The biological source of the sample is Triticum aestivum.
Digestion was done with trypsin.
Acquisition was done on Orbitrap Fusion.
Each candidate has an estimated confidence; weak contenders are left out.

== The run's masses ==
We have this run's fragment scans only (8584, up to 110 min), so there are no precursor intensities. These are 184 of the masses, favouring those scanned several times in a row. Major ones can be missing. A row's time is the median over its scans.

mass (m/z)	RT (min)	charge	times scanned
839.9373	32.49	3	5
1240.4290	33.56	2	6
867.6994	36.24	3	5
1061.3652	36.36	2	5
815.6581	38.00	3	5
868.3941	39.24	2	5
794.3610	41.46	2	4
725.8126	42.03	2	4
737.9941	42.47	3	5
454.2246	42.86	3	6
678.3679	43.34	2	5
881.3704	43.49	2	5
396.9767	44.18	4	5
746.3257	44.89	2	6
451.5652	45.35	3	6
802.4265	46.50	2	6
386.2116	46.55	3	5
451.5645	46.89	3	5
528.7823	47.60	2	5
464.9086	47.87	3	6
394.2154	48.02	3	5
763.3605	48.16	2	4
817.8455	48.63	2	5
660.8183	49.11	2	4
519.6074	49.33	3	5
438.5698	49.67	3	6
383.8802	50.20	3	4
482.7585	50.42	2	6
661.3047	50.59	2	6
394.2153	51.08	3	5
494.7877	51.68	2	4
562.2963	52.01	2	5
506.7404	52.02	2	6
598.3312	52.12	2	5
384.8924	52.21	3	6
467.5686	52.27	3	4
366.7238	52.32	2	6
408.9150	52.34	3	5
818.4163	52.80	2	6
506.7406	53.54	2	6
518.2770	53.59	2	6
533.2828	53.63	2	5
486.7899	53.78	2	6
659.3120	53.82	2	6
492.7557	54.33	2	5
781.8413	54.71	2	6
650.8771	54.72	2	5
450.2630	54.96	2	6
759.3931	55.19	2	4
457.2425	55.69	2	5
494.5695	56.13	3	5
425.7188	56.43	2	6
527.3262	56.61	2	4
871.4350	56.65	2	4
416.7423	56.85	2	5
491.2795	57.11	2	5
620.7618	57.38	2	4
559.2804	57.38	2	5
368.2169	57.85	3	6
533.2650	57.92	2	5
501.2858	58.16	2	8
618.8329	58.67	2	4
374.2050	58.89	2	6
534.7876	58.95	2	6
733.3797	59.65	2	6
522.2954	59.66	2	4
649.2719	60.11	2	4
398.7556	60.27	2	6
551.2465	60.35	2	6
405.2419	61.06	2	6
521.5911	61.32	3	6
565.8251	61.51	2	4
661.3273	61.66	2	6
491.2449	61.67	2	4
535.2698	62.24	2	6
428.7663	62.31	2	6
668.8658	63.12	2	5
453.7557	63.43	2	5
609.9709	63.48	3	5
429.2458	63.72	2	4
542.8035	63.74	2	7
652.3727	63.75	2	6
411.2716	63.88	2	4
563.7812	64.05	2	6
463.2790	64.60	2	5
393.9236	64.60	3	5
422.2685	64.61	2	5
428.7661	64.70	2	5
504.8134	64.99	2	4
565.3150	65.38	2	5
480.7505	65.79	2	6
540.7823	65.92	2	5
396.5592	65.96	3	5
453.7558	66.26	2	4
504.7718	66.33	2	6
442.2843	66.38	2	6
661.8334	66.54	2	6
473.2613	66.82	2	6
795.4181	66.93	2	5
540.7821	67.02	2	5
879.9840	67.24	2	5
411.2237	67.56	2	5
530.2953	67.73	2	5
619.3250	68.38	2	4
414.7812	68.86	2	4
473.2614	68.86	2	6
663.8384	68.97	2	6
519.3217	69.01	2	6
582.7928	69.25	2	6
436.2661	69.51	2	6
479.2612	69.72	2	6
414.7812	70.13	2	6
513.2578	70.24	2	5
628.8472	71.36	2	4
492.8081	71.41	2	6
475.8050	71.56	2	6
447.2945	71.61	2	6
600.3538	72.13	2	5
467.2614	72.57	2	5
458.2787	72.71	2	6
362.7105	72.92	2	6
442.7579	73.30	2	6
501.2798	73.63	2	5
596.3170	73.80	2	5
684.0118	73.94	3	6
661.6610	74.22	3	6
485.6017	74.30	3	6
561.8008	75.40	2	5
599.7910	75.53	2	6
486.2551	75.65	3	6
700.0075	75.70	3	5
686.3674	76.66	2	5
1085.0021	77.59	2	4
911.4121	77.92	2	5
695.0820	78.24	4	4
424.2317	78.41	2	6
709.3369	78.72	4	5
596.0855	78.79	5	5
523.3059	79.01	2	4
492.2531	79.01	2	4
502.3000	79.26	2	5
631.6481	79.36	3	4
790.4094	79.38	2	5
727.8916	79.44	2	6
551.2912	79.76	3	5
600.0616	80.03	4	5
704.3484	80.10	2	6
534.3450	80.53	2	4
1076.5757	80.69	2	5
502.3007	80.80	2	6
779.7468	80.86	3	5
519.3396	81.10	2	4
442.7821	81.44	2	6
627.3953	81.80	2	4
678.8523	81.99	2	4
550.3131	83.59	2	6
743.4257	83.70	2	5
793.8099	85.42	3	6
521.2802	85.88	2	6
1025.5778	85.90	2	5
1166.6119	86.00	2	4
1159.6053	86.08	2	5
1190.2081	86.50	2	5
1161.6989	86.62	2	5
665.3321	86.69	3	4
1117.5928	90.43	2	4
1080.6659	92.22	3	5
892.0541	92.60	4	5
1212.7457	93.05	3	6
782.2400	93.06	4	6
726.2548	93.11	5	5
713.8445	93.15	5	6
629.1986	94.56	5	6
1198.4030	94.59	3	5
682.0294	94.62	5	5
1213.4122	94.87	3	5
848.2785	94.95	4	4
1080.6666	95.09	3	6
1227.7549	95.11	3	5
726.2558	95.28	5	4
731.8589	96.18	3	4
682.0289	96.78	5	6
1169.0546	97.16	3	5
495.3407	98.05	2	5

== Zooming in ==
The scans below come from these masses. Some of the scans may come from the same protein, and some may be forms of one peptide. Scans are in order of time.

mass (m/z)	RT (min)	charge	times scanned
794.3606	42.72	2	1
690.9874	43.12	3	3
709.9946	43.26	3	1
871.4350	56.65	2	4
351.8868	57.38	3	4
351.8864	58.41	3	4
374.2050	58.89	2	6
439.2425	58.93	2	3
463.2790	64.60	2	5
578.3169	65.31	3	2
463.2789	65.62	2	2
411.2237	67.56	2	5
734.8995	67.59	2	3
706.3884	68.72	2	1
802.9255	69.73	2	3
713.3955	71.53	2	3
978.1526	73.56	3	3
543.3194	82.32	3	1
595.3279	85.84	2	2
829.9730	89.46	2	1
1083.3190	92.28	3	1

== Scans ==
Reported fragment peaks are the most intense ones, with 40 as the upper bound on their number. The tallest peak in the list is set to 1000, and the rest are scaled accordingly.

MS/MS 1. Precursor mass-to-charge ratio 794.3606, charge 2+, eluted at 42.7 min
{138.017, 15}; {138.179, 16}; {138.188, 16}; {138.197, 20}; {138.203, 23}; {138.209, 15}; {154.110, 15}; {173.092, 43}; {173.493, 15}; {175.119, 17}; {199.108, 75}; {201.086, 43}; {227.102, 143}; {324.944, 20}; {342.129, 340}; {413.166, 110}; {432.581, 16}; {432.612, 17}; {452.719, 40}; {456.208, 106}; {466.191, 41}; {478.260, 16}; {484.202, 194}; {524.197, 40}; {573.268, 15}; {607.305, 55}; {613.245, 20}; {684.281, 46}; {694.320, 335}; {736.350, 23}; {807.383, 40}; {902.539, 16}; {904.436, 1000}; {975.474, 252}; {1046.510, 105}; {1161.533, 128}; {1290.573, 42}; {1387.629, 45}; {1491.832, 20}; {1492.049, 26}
Top candidate: AEPEDAAPAEETTTR (confident)
From: Salt stress root protein RS1 (TRAES_3BF114000090CFD_c1, A0A077RZB4)
Matched peaks:
173.09	a2
175.12	y1
199.11	internal EP-CO
201.09	b2
227.10	internal EP
342.13	internal PED
413.17	internal PEDA
452.72	y8++
478.26	y4
484.20	internal PEDAA
524.20	b5-H2O
607.31	y5
613.25	b6
684.28	b7
694.32	y13++
736.35	y6
807.38	y7
904.44	y8
975.47	y9
1046.51	y10
1161.53	y11
1290.57	y12
1387.63	y13

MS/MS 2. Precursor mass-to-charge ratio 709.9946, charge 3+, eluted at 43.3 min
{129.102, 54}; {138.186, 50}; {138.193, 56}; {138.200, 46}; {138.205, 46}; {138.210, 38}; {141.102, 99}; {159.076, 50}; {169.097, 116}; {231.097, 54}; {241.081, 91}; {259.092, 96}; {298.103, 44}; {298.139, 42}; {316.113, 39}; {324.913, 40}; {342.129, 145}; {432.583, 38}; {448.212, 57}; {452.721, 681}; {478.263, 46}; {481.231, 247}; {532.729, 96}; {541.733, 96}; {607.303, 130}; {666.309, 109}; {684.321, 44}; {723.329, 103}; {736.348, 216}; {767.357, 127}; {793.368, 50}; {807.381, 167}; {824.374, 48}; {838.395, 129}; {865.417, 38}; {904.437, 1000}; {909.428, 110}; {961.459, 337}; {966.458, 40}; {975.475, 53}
Top candidate: EEPKAEPE[Carbamidomethyl]DAAPAEETTTR (doubtful) or EEPKAEPED[Carbamidomethyl]AAPAEETTTR (doubtful) or [Carbamidomethyl]-EEPKAEPEDAAPAEETTTR (doubtful)
From: Salt stress root protein RS1 (TRAES_3BF114000090CFD_c1, A0A077RZB4), if the peptide is right
Matched peaks, assuming the first:
141.10	internal AP-CO
169.10	internal AP
231.10	a2
241.08	b2-H2O
259.09	b2
298.14	internal AEP
452.72	y8++
478.26	y4
532.73	b9-H2O++
541.73	b9++
607.30	y5
666.31	b6-H2O
684.32	b6
736.35	y6
807.38	y7
904.44	y8
975.48	y9

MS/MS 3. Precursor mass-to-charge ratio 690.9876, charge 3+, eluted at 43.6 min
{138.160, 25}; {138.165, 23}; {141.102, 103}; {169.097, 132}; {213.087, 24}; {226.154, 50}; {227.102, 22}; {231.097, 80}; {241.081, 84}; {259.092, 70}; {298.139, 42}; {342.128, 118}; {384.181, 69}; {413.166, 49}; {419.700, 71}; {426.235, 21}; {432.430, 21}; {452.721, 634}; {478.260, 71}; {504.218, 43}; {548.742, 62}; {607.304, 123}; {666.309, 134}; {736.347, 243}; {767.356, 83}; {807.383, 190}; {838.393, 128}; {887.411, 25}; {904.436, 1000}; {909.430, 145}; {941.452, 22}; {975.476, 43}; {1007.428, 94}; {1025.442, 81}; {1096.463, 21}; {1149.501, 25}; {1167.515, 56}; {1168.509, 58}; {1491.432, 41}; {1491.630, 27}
Against scan 1, the neutral mass is about 483.23 Da heavier. Recurring here: that scan's y4, y5, y6, y7, y8, y8++ and y9. Shifted by that mass: that scan's b7 to 1167.52 (b11 here).
Top candidate: EEPKAEPEDAAPAEETTTR (fairly confident)
From: Salt stress root protein RS1 (TRAES_3BF114000090CFD_c1, A0A077RZB4)
Matched peaks:
141.10	internal AP-CO
169.10	internal AP
226.15	internal PK
227.10	internal EP
231.10	a2
241.08	b2-H2O
259.09	b2
298.14	internal AEP
342.13	internal PED
413.17	internal PEDA
426.24	internal EPKA
452.72	y8++
478.26	y4
504.22	b9-H2O++
548.74	b10++
607.30	y5
666.31	b6-H2O
736.35	y6
807.38	y7
887.41	y8-NH3
904.44	y8
975.48	y9
1007.43	b9-H2O
1025.44	b9
1149.50	b11-H2O
1167.52	b11
1168.51	b11 iso1

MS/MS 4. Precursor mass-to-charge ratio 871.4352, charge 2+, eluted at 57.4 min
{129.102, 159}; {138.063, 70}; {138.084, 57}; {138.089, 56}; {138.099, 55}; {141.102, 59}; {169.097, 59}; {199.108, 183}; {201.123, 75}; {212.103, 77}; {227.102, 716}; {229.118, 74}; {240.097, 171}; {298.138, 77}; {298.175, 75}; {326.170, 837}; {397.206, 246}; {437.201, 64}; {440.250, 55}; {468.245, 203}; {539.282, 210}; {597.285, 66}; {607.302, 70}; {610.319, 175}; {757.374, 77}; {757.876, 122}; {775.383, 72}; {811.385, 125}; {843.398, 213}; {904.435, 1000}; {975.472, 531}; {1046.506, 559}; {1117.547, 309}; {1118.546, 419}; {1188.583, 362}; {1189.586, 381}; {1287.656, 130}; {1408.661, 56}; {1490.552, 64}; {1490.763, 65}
Top candidate: VEPEVAAAAPAEETTTR (confident)
From: a variant or close relative of Salt stress root protein RS1 (TRAES_3BF114000090CFD_c1, A0A077RZB4)
Matched peaks:
141.10	internal AP-CO
169.10	internal AP
199.11	internal EP-CO
201.12	a2
227.10	internal EP
229.12	b2
298.14	internal PAE
298.18	a3
326.17	b3
397.21	internal PEVA
437.20	b4-H2O
468.25	internal PEVAA
539.28	internal PEVAAA
607.30	y5
757.37	y15++
757.88	y15++ iso1
904.44	y8
975.47	y9
1046.51	y10
1117.55	y11
1118.55	y11 iso1
1188.58	y12
1189.59	y12 iso1
1287.66	y13

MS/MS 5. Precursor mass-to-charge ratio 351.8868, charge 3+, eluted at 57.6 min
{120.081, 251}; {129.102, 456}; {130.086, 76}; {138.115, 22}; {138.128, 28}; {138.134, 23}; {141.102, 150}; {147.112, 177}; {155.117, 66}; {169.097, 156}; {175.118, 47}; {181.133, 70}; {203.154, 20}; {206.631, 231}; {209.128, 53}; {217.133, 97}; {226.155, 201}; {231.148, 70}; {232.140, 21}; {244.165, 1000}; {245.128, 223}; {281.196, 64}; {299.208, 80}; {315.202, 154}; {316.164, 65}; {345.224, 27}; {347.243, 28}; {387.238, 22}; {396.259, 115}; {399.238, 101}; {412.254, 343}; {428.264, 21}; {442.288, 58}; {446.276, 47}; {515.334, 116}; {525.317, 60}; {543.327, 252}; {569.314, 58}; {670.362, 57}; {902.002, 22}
Top candidate: KVAPFVPAPK (confident)
From: Salt stress root protein RS1 (TRAES_3BF114000090CFD_c1, A0A077RZB4)
Matched peaks:
120.08	imm F
129.10	y1-H2O
130.09	y1-NH3
141.10	b3-H2O++
147.11	y1
169.10	internal AP
206.63	y4++
217.13	internal PF-CO
226.16	y2-H2O
244.17	y2
245.13	internal PF
281.20	b3-H2O
299.21	b3
315.20	y3
316.16	internal APF
396.26	b4
412.25	y4
515.33	a5
525.32	b5-H2O
543.33	b5

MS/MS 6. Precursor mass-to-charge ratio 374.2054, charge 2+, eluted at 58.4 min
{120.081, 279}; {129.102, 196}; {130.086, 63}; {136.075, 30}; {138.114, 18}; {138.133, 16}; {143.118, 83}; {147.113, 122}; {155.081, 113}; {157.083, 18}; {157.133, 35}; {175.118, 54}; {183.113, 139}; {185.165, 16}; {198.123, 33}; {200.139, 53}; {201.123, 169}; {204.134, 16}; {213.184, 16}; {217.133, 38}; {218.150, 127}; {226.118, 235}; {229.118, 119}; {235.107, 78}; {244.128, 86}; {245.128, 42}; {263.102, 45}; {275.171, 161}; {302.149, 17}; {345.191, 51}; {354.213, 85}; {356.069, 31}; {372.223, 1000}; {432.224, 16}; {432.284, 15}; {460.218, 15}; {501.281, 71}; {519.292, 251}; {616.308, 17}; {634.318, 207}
Top candidate: IDFPGAK (confident)
From: Salt stress root protein RS1 (TRAES_3BF114000090CFD_c1, A0A077RZB4)
Matched peaks:
120.08	imm F
129.10	y1-H2O
130.09	y1-NH3
147.11	y1
155.08	internal PG
200.14	y2-H2O
201.12	a2
217.13	internal FP-CO
218.15	y2
226.12	internal PGA
229.12	b2
235.11	internal DF-CO
245.13	internal FP
263.10	internal DF
275.17	y3
302.15	internal FPG
354.21	y4-H2O
372.22	y4
519.29	y5
616.31	y6-H2O
634.32	y6

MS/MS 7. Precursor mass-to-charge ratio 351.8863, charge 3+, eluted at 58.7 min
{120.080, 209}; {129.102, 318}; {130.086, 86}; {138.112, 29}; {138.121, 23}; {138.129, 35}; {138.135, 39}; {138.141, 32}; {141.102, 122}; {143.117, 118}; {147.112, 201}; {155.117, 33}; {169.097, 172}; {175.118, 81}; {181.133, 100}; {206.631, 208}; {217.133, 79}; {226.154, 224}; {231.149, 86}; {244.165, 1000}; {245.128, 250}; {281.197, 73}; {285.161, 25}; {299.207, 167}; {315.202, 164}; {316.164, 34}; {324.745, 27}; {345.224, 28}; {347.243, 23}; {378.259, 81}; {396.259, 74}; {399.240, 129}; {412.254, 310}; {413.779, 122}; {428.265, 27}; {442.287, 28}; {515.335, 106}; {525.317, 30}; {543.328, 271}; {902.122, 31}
Same precursor as scan 5. Recurring here: scan 5's b3, b4, b5, y1, y2, y3, y4 and y4++.
Top candidate: KVAPFVPAPK (confident)
From: Salt stress root protein RS1 (TRAES_3BF114000090CFD_c1, A0A077RZB4)
Matched peaks:
120.08	imm F
129.10	y1-H2O
130.09	y1-NH3
141.10	b3-H2O++
147.11	y1
169.10	internal AP
206.63	y4++
217.13	internal PF-CO
226.15	y2-H2O
244.17	y2
245.13	internal PF
281.20	b3-H2O
299.21	b3
315.20	y3
316.16	internal APF
396.26	b4
412.25	y4
515.34	a5
525.32	b5-H2O
543.33	b5

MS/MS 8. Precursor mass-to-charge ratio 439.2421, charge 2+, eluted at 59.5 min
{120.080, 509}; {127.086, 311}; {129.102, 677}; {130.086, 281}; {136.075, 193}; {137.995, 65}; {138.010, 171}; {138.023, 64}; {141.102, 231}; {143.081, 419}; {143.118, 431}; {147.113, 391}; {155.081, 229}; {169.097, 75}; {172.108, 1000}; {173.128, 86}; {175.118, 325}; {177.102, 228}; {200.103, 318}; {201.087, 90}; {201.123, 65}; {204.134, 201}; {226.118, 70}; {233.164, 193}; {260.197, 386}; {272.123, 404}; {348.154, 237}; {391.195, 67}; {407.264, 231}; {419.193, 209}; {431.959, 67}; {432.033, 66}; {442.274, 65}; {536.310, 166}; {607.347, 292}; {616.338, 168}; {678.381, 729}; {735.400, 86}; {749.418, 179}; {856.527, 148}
Top candidate: unidentified

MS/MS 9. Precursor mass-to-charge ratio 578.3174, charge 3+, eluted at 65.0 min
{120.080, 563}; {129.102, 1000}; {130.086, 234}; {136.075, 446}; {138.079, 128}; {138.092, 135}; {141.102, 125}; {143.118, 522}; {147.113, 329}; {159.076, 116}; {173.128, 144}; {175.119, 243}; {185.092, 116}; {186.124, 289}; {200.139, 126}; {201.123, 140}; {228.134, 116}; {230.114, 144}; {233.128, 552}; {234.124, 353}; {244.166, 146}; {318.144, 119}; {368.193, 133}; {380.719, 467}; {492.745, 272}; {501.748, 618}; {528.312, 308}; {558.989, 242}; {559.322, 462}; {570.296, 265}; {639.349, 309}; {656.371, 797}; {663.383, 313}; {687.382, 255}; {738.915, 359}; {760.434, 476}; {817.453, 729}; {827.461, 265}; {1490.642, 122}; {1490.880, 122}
Top candidate: KVQTAQPYGPGGGVVFK (fairly confident)
From: Photosystem II 10 kDa polypeptide, chloroplastic (CFC21_089996, A0A9R1LDD0)
Matched peaks:
120.08	imm F
129.10	y1-H2O
130.09	y1-NH3
136.08	imm Y
147.11	y1
318.14	internal PYG
368.19	internal PGGGV
380.72	y8++
528.31	b5
639.35	b6-NH3
656.37	b6
663.38	y7
760.43	y8
817.45	y9

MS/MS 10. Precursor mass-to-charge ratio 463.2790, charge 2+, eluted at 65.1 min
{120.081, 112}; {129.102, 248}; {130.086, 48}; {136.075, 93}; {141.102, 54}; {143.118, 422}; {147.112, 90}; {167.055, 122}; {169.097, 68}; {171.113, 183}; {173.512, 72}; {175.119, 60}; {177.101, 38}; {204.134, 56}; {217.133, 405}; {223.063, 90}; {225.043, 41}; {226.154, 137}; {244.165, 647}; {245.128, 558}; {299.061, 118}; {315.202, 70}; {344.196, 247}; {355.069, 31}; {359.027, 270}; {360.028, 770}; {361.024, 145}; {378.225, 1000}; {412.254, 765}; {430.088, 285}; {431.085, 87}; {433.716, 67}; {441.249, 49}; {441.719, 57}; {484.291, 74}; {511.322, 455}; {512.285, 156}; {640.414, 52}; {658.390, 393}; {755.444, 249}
Relative to scan 7, this peptide measures about 128.09 Da lighter. Shared peaks include scan 7's y1, y2, y3 and y4. Shifted by that mass: scan 7's b3 to 171.11 (b2 here).
Top candidate: VAPFVPAPK (confident)
From: Salt stress root protein RS1 (TRAES_3BF114000090CFD_c1, A0A077RZB4)
Matched peaks:
120.08	imm F
129.10	y1-H2O
130.09	y1-NH3
141.10	internal AP-CO
143.12	a2
147.11	y1
169.10	internal AP
171.11	b2
217.13	internal PF-CO
226.15	y2-H2O
244.17	y2
245.13	internal PF
315.20	y3
344.20	internal PFV
378.23	y7++
412.25	y4
441.25	internal PFVP
511.32	y5
512.29	internal PFVPA
658.39	y6
755.44	y7

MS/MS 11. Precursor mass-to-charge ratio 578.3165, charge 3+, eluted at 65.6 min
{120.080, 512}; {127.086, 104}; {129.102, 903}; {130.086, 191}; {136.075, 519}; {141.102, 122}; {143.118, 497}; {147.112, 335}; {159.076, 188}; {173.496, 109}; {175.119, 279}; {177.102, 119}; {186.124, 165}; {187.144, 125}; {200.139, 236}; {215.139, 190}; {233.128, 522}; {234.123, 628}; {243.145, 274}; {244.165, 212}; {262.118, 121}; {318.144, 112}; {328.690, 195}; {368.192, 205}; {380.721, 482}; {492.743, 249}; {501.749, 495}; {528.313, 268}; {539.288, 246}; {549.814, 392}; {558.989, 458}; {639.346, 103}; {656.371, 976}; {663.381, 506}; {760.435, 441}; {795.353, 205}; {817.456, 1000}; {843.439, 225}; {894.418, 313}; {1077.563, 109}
The same precursor as scan 9. Recurring here: scan 9's b5, b6, y1, y7, y8, y8++ and y9.
Top candidate: KVQTAQPYGPGGGVVFK (fairly confident)
From: Photosystem II 10 kDa polypeptide, chloroplastic (CFC21_089996, A0A9R1LDD0)
Matched peaks:
120.08	imm F
129.10	y1-H2O
130.09	y1-NH3
136.08	imm Y
147.11	y1
318.14	internal PYG
328.69	b6++
368.19	internal PGGGV
380.72	y8++
528.31	b5
539.29	y11++
639.35	b6-NH3
656.37	b6
663.38	y7
760.44	y8
817.46	y9
1077.56	y11

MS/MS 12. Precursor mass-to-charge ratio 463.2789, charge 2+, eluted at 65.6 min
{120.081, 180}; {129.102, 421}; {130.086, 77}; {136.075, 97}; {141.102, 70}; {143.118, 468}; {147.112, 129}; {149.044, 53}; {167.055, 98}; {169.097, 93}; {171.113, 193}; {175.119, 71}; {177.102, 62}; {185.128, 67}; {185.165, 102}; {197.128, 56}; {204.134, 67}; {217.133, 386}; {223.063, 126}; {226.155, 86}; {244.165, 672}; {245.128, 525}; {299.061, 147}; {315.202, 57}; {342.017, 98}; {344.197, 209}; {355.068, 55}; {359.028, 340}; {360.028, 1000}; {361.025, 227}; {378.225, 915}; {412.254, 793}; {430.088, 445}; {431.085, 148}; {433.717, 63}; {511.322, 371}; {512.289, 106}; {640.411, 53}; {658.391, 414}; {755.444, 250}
The same precursor as scan 10. The peaks in common include scan 10's y1, y2, y3, y4, y5, y6, y7 and y7++.
Top candidate: VAPFVPAPK (confident)
From: Salt stress root protein RS1 (TRAES_3BF114000090CFD_c1, A0A077RZB4)
Matched peaks:
120.08	imm F
129.10	y1-H2O
130.09	y1-NH3
141.10	internal AP-CO
143.12	a2
147.11	y1
169.10	internal AP
171.11	b2
197.13	internal VP
217.13	internal PF-CO
226.16	y2-H2O
244.17	y2
245.13	internal PF
315.20	y3
344.20	internal PFV
378.23	y7++
412.25	y4
511.32	y5
512.29	internal PFVPA
658.39	y6
755.44	y7

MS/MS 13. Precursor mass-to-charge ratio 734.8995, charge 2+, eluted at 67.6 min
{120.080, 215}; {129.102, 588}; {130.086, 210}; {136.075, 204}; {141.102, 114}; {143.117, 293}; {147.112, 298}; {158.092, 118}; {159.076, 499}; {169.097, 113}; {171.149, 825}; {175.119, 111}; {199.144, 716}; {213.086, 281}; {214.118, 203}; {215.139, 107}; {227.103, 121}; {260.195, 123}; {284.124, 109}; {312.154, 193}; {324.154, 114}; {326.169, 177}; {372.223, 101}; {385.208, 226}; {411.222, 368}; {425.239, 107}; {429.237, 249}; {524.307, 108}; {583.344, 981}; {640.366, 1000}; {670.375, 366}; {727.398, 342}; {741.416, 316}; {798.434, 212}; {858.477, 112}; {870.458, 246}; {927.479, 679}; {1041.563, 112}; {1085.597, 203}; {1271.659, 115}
Top candidate: VVETIEASPPE[Carbamidomethyl]IK (tentative) or VVETIE[Carbamidomethyl]ASPPEIK (doubtful)
From: Salt stress root protein RS1 (TRAES_3BF114000090CFD_c1, A0A077RZB4), if the peptide is right
Matched peaks, assuming the first:
129.10	y1-H2O
130.09	y1-NH3
147.11	y1
159.08	internal AS
171.15	a2
199.14	b2
215.14	internal TI
260.20	y2
284.12	internal PE[Carbamidomethyl]
411.22	b4-H2O
429.24	b4
524.31	b5-H2O
640.37	y5
727.40	y6
798.43	y7
927.48	y8

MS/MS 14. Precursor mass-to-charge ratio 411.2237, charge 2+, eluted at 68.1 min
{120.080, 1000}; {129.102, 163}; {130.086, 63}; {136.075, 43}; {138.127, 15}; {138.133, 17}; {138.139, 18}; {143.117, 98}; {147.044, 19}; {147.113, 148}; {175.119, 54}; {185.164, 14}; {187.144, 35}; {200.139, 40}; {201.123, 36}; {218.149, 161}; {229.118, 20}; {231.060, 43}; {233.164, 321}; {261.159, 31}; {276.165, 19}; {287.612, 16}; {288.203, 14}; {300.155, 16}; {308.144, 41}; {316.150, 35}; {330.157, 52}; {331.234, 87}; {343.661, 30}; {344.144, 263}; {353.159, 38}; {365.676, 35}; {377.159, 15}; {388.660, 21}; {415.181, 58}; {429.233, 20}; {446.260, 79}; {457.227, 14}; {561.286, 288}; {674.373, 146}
Top candidate: FLDDLAK (confident)
From: Salt stress root protein RS1 (TRAES_3BF114000090CFD_c1, A0A077RZB4)
Matched peaks:
120.08	imm F
129.10	y1-H2O
130.09	y1-NH3
147.11	y1
200.14	y2-H2O
201.12	y2-NH3
218.15	y2
229.12	internal LD
231.06	internal DD
233.16	a2
261.16	b2
300.16	internal DLA
331.23	y3
344.14	internal LDD
415.18	internal DDLA
429.23	y4-NH3
446.26	y4
457.23	internal LDDL
561.29	y5
674.37	y6

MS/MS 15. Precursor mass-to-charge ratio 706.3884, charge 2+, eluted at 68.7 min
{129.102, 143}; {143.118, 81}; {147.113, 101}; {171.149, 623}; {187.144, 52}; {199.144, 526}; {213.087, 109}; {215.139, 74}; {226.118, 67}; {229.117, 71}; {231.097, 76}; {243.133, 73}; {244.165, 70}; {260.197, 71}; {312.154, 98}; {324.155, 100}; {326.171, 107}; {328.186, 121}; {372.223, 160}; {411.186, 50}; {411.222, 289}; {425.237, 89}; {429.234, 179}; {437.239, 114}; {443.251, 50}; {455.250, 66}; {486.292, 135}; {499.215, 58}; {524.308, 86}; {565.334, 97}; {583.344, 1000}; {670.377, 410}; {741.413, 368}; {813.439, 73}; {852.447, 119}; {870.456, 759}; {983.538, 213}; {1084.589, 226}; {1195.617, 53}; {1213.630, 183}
Top candidate: VVETIEASPPEIK (confident)
From: Salt stress root protein RS1 (TRAES_3BF114000090CFD_c1, A0A077RZB4)
Matched peaks:
129.10	y1-H2O
147.11	y1
171.15	a2
187.14	internal TI-CO
199.14	b2
213.09	internal ET-H2O
215.14	internal TI
229.12	internal VE
231.10	internal ET
243.13	internal IE
260.20	y2
324.16	internal PPE
328.19	b3
411.19	internal SPPE
411.22	b4-H2O
429.23	b4
437.24	internal PPEI
443.25	internal VETI
486.29	y4
524.31	b5-H2O
565.33	y5-H2O
583.34	y5
670.38	y6
741.41	y7
852.45	y8-H2O
870.46	y8
983.54	y9
1084.59	y10
1195.62	y11-H2O
1213.63	y11

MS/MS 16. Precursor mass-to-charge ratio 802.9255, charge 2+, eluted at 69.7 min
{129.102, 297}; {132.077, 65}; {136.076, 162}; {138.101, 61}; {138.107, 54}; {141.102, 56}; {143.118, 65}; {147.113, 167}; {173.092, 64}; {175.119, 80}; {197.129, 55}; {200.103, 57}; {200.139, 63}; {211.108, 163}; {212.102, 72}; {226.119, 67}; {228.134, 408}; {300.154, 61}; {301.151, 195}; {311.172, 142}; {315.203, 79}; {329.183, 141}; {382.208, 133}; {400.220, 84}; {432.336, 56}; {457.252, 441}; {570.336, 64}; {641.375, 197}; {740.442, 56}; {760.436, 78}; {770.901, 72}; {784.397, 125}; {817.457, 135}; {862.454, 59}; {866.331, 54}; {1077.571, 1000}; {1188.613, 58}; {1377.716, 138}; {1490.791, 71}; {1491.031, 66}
Relative to scan 11, the neutral mass is about 128.09 Da lighter. The peaks in common include scan 11's y1, y8, y9 and y11. Moved by the same mass: scan 11's b5 to 400.22 (b4 here).
Top candidate: VQTAQPYGPGGGVVFK (fairly confident)
From: Photosystem II 10 kDa polypeptide, chloroplastic (CFC21_089996, A0A9R1LDD0)
Matched peaks:
129.10	y1-H2O
136.08	imm Y
147.11	y1
173.09	internal TA
200.10	internal AQ
200.14	a2
211.11	b2-NH3
212.10	internal GPG
226.12	internal QP
228.13	b2
301.15	internal QTA
311.17	b3-H2O
329.18	b3
382.21	b4-H2O
400.22	b4
760.44	y8
817.46	y9
1077.57	y11
1188.61	y12-NH3
1377.72	y14

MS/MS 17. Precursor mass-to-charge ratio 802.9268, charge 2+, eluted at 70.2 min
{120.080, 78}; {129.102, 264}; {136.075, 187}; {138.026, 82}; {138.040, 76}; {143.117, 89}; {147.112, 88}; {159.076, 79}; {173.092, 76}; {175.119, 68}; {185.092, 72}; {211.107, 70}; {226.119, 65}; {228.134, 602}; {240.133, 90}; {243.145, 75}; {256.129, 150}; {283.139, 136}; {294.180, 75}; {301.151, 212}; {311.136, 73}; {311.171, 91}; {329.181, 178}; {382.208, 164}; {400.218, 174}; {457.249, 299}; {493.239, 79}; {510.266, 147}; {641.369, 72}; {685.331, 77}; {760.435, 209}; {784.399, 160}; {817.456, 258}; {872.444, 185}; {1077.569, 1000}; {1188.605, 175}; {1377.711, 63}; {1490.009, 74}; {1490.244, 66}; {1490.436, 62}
Same precursor as scan 16. Recurring here: scan 16's b2, b3, b4, y1, y8, y9, y11 and y14.
Top candidate: VQTAQPYGPGGGVVFK (confident)
From: Photosystem II 10 kDa polypeptide, chloroplastic (CFC21_089996, A0A9R1LDD0)
Matched peaks:
120.08	imm F
129.10	y1-H2O
136.08	imm Y
147.11	y1
173.09	internal TA
211.11	b2-NH3
226.12	internal QP
228.13	b2
283.14	internal QTA-H2O
294.18	y2
301.15	internal QTA
311.17	b3-H2O
329.18	b3
382.21	b4-H2O
400.22	b4
510.27	b5-H2O
760.44	y8
817.46	y9
1077.57	y11
1188.61	y12-NH3
1377.71	y14

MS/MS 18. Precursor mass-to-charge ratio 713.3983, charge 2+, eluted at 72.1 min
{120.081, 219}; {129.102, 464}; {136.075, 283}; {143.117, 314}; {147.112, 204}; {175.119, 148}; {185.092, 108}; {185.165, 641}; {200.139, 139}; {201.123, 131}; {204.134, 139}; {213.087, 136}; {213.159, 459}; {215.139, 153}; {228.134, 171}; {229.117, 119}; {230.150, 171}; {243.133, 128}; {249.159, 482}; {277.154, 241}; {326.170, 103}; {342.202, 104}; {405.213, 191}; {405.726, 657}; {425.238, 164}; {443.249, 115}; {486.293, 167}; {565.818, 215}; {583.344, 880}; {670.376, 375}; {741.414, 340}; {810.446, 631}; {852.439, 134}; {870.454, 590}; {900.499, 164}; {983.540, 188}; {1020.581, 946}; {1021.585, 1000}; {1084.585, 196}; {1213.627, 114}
Top candidate: LVETIEASPPEIK (confident)
From: a variant or close relative of Salt stress root protein RS1 (TRAES_3BF114000090CFD_c1, A0A077RZB4)
Matched peaks:
129.10	y1-H2O
147.11	y1
185.17	a2
213.16	b2
342.20	b3
425.24	b4-H2O
443.25	b4
486.29	y4
583.34	y5
670.38	y6
741.41	y7
852.44	y8-H2O
870.45	y8
983.54	y9
1084.59	y10
1213.63	y11

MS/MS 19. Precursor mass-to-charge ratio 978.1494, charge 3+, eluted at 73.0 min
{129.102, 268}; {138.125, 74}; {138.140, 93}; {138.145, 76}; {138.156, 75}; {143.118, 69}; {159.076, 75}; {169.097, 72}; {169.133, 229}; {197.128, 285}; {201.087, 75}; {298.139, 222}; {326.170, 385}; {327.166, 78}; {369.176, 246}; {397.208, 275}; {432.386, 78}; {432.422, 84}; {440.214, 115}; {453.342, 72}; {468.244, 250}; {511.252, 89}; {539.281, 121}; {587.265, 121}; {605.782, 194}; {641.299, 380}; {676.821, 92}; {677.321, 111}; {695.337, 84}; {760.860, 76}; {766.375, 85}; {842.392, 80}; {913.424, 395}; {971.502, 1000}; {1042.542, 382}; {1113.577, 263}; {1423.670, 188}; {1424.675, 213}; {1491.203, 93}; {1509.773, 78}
Top candidate: KEEAEPSAAPAEAAAPVEAAAPAAEVVEEK (fairly confident)
From: Salt stress root protein RS1 (TRAES_3BF114000090CFD_c1, A0A077RZB4)
Matched peaks:
129.10	y1-H2O
159.08	internal SA
169.10	internal AP
169.13	internal PV-CO
197.13	internal PV
201.09	internal EA
298.14	internal AEP
326.17	internal PVE
327.17	internal PSAA
369.18	b3-H2O
397.21	internal APVE
440.21	b4-H2O
468.24	internal PVEAA
511.25	internal PAEAAA
539.28	internal PVEAAA
587.27	b5
605.78	b12++
641.30	b13++
676.82	b14++
677.32	b14++ iso1
760.86	b16++
842.39	b8
913.42	b9
971.50	y9
1042.54	y10
1113.58	y11
1423.67	b15
1424.68	b15 iso1
1509.77	y15

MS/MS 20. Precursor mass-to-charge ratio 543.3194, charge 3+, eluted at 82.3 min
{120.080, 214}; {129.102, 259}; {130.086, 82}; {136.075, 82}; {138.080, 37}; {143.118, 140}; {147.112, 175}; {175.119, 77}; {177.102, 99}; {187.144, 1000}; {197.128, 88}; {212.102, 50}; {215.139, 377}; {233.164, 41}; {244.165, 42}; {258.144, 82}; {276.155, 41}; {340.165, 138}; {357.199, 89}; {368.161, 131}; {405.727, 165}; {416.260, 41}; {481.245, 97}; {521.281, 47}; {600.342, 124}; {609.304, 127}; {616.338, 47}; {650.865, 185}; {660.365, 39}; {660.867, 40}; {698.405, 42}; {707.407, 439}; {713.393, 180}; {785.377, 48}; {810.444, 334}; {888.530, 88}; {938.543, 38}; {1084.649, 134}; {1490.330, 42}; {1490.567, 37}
Top candidate: TLLTDPVFRPLVEK (confident)
From: L-ascorbate peroxidase (LOC123092501, A0A3B6IS01)
Matched peaks:
120.08	imm F
129.10	y1-H2O
130.09	y1-NH3
147.11	y1
187.14	a2
197.13	b2-H2O
215.14	b2
258.14	y2-H2O
276.16	y2
600.34	y10++
650.87	y11++
698.41	y12-H2O++
707.41	y12++
888.53	y7
1084.65	y9

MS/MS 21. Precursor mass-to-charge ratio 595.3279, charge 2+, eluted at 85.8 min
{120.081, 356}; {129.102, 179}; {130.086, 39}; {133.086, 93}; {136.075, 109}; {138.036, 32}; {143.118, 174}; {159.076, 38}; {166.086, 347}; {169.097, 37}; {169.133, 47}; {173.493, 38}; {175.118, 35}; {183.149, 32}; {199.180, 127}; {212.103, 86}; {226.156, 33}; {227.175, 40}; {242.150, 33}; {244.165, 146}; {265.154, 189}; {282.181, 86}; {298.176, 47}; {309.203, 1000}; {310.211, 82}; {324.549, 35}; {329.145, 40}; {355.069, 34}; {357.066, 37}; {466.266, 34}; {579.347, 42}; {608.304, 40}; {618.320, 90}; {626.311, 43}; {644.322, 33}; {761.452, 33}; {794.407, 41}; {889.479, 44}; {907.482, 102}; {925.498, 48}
Top candidate: SGTTPLSPAIVF (leaning)
From: Salt stress root protein RS1 (TRAES_3BF114000090CFD_c1, A0A077RZB4), if the peptide is right
Matched peaks:
120.08	imm F
166.09	y1
265.15	y2
282.18	internal PAI
298.18	internal PLS
329.15	b4-H2O
466.27	internal PLSPA
579.35	internal PLSPAI
626.31	b7-H2O
644.32	b7
794.41	b9-H2O
907.48	b10-H2O
925.50	b10

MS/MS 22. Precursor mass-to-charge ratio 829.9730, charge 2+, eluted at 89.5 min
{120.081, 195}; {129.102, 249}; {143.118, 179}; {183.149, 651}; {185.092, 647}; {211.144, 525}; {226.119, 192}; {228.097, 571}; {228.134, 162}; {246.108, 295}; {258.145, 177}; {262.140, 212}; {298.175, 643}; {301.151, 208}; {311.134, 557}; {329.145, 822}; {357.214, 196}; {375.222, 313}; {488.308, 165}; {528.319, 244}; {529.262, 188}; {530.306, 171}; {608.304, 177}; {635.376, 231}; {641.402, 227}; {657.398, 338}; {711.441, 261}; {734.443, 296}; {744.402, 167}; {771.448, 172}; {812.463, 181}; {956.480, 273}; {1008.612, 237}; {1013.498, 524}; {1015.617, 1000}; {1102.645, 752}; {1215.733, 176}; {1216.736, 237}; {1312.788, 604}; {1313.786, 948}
Top candidate: SGTTPLSPAIVFILDK (confident)
From: Salt stress root protein RS1 (TRAES_3BF114000090CFD_c1, A0A077RZB4)
Matched peaks:
120.08	imm F
129.10	y1-H2O
183.15	internal PL-CO
185.09	internal SP
211.14	internal PL
228.10	b3-H2O
246.11	b3
262.14	y2
298.18	internal PLS
329.15	b4-H2O
357.21	y3-H2O
375.22	y3
488.31	y4
528.32	internal PAIVF
635.38	y5
641.40	internal PAIVFI
734.44	y6
1015.62	y9
1102.65	y10
1215.73	y11
1216.74	y11 iso1
1312.79	y12
1313.79	y12 iso1

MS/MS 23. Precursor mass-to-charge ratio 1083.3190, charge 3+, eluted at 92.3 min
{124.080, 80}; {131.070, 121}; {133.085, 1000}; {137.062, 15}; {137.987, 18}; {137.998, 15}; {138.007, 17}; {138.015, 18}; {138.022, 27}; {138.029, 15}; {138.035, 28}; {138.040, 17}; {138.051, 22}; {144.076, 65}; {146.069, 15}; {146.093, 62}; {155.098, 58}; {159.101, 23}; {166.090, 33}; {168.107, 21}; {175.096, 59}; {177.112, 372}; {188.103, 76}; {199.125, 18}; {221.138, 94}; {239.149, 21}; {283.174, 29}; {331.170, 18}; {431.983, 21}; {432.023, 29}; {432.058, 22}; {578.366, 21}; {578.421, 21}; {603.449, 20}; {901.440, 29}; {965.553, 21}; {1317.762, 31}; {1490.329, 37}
Top candidate: unknown

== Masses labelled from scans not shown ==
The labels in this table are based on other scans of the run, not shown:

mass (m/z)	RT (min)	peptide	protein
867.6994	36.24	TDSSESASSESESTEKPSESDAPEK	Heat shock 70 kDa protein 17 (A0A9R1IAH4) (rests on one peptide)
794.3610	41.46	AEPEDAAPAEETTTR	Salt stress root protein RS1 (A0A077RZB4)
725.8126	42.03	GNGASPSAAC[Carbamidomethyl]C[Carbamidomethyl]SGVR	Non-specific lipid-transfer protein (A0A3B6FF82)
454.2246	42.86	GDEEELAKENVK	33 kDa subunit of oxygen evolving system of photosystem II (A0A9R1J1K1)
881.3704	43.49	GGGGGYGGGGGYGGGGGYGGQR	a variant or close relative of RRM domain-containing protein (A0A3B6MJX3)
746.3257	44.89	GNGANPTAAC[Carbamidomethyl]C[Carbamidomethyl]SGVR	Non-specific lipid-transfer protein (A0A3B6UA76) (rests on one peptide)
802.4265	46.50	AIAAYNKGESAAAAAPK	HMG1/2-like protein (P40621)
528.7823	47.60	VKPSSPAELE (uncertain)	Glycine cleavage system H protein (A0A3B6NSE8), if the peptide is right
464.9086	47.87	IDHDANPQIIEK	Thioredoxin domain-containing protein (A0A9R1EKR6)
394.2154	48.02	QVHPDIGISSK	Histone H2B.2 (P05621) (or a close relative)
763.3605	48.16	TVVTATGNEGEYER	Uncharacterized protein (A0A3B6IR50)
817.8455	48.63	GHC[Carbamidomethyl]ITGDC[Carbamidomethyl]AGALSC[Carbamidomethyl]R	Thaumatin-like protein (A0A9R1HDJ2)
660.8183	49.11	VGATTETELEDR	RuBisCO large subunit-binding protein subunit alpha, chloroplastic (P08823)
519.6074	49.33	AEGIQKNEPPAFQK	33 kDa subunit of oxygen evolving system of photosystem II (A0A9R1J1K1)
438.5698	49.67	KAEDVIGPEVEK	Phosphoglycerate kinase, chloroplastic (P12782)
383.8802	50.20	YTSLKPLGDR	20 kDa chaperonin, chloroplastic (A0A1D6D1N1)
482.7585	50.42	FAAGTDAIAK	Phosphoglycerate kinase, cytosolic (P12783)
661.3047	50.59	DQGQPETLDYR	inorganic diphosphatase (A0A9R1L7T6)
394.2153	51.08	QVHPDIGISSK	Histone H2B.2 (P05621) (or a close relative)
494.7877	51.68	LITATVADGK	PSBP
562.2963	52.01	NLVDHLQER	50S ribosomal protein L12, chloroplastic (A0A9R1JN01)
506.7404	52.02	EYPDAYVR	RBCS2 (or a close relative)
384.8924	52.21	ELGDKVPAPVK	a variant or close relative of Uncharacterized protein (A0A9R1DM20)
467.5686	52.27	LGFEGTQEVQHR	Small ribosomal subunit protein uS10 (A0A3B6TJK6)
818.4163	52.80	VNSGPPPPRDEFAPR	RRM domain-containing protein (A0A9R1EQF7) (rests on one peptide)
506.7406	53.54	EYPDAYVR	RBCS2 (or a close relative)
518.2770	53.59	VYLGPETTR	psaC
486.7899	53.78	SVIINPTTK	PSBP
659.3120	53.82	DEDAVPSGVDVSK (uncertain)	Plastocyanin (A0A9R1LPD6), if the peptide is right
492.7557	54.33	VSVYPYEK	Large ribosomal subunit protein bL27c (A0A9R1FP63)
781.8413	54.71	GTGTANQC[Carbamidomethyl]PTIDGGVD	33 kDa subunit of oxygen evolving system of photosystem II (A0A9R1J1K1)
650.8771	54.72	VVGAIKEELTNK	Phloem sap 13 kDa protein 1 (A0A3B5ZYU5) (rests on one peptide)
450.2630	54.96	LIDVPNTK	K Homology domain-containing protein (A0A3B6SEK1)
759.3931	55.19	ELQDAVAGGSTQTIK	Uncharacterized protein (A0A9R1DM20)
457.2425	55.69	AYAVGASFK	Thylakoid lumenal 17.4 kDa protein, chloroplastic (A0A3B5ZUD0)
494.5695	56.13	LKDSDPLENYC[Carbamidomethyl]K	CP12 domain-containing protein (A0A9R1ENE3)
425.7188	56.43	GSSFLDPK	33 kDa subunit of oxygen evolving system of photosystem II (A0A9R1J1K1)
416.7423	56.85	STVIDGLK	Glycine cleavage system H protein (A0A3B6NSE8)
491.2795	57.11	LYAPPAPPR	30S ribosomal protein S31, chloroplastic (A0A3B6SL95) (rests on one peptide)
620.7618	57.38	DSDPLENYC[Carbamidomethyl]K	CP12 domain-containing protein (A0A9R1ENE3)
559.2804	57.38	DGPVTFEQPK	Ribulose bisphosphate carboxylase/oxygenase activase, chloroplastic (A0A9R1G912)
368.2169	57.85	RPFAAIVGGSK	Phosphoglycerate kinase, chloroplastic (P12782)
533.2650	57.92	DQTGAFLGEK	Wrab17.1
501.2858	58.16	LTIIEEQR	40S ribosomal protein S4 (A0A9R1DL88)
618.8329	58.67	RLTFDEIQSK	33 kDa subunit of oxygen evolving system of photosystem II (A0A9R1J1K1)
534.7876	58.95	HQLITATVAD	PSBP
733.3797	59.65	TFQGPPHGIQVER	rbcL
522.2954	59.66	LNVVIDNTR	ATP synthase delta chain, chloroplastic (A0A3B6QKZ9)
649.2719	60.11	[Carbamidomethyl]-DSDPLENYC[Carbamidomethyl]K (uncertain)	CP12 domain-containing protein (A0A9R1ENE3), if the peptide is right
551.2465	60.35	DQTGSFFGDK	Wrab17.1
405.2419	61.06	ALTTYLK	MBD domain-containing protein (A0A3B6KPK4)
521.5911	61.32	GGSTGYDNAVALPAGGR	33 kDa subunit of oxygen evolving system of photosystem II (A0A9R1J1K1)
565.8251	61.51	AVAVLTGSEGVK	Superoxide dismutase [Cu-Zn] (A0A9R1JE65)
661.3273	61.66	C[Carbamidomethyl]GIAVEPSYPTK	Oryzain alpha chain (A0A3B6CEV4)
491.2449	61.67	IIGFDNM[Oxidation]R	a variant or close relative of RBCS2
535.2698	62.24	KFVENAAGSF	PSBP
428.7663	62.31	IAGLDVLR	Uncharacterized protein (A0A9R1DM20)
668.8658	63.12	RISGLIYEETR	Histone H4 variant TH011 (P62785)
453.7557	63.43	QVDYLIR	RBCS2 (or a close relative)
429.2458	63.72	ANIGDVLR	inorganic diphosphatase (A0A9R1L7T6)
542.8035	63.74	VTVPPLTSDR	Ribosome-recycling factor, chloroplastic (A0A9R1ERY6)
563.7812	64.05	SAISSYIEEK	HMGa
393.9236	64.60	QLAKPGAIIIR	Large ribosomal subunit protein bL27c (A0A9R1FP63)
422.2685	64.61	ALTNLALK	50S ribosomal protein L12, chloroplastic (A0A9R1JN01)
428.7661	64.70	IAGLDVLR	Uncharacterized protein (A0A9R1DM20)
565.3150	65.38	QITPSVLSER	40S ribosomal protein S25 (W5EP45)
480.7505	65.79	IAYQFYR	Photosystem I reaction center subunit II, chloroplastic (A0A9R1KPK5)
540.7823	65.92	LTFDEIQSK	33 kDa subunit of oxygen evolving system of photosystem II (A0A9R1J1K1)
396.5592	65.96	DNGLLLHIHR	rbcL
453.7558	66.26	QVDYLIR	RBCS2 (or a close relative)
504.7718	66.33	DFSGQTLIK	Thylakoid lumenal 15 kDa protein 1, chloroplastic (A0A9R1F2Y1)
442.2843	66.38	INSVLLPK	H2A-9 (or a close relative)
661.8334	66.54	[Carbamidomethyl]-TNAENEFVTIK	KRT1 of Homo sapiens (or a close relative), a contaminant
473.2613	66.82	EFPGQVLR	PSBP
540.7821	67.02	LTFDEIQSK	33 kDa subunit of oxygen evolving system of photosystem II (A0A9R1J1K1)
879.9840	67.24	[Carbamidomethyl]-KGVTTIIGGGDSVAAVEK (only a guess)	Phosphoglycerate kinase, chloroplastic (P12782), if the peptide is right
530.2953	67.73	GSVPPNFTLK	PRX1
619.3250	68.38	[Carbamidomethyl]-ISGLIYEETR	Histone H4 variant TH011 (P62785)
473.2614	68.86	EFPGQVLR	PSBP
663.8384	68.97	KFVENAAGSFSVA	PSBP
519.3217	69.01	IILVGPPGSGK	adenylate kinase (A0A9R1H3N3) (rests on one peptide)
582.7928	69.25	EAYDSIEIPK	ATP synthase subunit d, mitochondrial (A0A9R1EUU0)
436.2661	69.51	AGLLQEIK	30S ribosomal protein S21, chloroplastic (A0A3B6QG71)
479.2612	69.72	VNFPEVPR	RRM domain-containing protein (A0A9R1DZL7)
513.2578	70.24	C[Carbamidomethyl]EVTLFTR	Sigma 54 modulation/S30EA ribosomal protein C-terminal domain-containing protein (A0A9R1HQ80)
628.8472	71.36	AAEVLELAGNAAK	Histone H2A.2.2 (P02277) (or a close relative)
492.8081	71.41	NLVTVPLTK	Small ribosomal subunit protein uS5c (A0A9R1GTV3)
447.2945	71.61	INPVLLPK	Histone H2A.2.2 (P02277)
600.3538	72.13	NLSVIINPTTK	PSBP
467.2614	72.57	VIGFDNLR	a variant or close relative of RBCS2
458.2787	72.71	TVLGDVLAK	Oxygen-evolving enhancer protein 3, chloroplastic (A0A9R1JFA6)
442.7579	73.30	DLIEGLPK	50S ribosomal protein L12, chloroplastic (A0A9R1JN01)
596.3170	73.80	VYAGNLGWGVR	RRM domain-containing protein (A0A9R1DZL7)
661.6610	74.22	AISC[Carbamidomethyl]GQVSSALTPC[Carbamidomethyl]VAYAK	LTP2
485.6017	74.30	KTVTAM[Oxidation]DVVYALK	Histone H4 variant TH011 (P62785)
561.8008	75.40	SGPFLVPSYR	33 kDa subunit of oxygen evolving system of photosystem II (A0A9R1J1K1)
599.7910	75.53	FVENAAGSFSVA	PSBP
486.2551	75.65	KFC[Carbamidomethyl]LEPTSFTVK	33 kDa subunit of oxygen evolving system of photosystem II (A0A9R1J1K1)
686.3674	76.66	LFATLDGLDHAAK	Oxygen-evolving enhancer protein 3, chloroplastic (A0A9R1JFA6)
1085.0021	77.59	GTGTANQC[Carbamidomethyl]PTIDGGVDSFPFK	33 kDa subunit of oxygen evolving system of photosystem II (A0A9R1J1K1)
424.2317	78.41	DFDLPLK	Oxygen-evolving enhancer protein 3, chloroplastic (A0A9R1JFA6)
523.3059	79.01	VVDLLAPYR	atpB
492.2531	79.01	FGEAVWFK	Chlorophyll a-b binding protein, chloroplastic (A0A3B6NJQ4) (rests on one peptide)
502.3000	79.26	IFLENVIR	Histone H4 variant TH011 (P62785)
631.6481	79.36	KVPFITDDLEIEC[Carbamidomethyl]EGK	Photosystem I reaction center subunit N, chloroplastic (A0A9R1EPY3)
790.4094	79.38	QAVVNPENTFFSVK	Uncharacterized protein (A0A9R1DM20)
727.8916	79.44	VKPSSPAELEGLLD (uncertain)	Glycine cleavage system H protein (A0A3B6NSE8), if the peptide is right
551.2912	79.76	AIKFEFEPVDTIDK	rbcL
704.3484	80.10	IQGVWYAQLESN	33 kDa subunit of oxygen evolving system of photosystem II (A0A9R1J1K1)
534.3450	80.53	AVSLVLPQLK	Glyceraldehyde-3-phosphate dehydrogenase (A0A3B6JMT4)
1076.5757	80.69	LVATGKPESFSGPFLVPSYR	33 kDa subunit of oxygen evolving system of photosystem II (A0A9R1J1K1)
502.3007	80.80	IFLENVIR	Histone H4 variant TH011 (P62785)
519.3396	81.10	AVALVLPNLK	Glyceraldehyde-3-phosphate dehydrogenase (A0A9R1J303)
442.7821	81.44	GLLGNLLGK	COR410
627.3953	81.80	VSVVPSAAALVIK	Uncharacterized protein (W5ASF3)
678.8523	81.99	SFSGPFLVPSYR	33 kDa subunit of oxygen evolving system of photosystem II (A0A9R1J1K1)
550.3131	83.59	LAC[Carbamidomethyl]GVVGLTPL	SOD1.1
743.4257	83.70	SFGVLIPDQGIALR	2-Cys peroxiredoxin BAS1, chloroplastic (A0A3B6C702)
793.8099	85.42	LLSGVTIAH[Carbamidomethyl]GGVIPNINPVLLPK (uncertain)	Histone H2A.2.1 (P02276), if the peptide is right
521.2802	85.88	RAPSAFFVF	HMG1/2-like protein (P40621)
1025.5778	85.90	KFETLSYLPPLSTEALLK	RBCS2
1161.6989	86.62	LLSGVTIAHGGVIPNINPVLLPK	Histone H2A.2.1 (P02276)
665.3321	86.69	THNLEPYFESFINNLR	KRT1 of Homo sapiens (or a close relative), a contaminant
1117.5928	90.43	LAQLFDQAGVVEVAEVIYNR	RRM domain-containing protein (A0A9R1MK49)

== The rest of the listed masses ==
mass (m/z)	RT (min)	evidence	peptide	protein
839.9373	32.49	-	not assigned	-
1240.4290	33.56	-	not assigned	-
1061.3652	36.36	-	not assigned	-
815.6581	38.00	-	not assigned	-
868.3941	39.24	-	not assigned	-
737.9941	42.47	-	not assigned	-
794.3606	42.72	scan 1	AEPEDAAPAEETTTR	Salt stress root protein RS1 (A0A077RZB4)
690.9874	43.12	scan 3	EEPKAEPEDAAPAEETTTR	Salt stress root protein RS1 (A0A077RZB4)
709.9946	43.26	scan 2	EEPKAEPE[Carbamidomethyl]DAAPAEETTTR (only a guess)	Salt stress root protein RS1 (A0A077RZB4), if the peptide is right
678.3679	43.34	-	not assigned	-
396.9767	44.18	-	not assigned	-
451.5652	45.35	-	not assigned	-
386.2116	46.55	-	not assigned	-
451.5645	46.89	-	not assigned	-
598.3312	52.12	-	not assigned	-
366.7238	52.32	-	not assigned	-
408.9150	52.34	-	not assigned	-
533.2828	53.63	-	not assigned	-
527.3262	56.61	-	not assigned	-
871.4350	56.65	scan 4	VEPEVAAAAPAEETTTR	a variant or close relative of Salt stress root protein RS1 (A0A077RZB4)
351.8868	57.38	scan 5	KVAPFVPAPK	Salt stress root protein RS1 (A0A077RZB4)
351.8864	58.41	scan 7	KVAPFVPAPK	Salt stress root protein RS1 (A0A077RZB4)
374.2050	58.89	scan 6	IDFPGAK	Salt stress root protein RS1 (A0A077RZB4)
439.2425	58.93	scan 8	not assigned	-
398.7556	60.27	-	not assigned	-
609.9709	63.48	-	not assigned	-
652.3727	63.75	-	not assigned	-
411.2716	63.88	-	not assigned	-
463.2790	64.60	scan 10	VAPFVPAPK	Salt stress root protein RS1 (A0A077RZB4)
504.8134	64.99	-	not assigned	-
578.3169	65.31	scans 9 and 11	KVQTAQPYGPGGGVVFK	Photosystem II 10 kDa polypeptide, chloroplastic (A0A9R1LDD0)
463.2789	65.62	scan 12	VAPFVPAPK	Salt stress root protein RS1 (A0A077RZB4)
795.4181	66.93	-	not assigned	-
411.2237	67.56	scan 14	FLDDLAK	Salt stress root protein RS1 (A0A077RZB4)
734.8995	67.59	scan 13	VVETIEASPPE[Carbamidomethyl]IK (only a guess)	Salt stress root protein RS1 (A0A077RZB4), if the peptide is right
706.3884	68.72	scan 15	VVETIEASPPEIK	Salt stress root protein RS1 (A0A077RZB4)
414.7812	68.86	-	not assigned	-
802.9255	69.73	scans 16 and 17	VQTAQPYGPGGGVVFK	Photosystem II 10 kDa polypeptide, chloroplastic (A0A9R1LDD0)
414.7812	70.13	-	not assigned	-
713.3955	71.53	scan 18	LVETIEASPPEIK	a variant or close relative of Salt stress root protein RS1 (A0A077RZB4)
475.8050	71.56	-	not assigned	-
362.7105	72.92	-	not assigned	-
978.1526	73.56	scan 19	KEEAEPSAAPAEAAAPVEAAAPAAEVVEEK	Salt stress root protein RS1 (A0A077RZB4)
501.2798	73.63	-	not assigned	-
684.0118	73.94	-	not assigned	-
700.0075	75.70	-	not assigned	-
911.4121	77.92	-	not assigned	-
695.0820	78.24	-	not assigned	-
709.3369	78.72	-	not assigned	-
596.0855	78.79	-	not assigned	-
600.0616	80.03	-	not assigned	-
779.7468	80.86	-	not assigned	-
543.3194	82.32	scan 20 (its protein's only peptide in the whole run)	TLLTDPVFRPLVEK	L-ascorbate peroxidase (A0A3B6IS01) (rests on one peptide)
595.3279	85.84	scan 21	SGTTPLSPAIVF (uncertain)	Salt stress root protein RS1 (A0A077RZB4), if the peptide is right
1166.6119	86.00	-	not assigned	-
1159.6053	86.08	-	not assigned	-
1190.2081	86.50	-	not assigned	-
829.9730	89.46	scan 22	SGTTPLSPAIVFILDK	Salt stress root protein RS1 (A0A077RZB4)
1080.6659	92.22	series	likely a PEG-type polymer or detergent, in a series with steps of C2H4O	-
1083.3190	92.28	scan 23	not assigned	-
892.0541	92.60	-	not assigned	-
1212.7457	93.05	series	likely a PEG-type polymer or detergent, in a series with steps of C2H4O	-
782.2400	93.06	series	likely a PEG-type polymer or detergent, in a series with steps of C2H4O	-
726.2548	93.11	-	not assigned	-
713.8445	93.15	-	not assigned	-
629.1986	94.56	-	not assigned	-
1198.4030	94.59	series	likely a PEG-type polymer or detergent, in a series with steps of C2H4O	-
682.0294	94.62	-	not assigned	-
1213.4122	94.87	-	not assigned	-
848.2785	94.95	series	likely a PEG-type polymer or detergent, in a series with steps of C2H4O	-
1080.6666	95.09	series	likely a PEG-type polymer or detergent, in a series with steps of C2H4O	-
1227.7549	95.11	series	likely a PEG-type polymer or detergent, in a series with steps of C2H4O	-
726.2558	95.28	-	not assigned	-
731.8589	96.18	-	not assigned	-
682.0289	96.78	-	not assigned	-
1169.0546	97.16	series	likely a PEG-type polymer or detergent, in a series with steps of C2H4O	-
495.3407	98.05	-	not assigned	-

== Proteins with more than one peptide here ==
- Scans 1, 3, 4, 5, 6, 7, 10, 12, 14, 15, 18, 19 and 22: 11 peptides of Salt stress root protein RS1 (TRAES_3BF114000090CFD_c1, A0A077RZB4) or of its close relatives. Scans 2, 13 and 21 may belong here too.
- Scans 9, 11, 16 and 17: 2 peptides of Photosystem II 10 kDa polypeptide, chloroplastic (CFC21_089996, A0A9R1LDD0). These scans cover residues 46-62 of its 140 residues.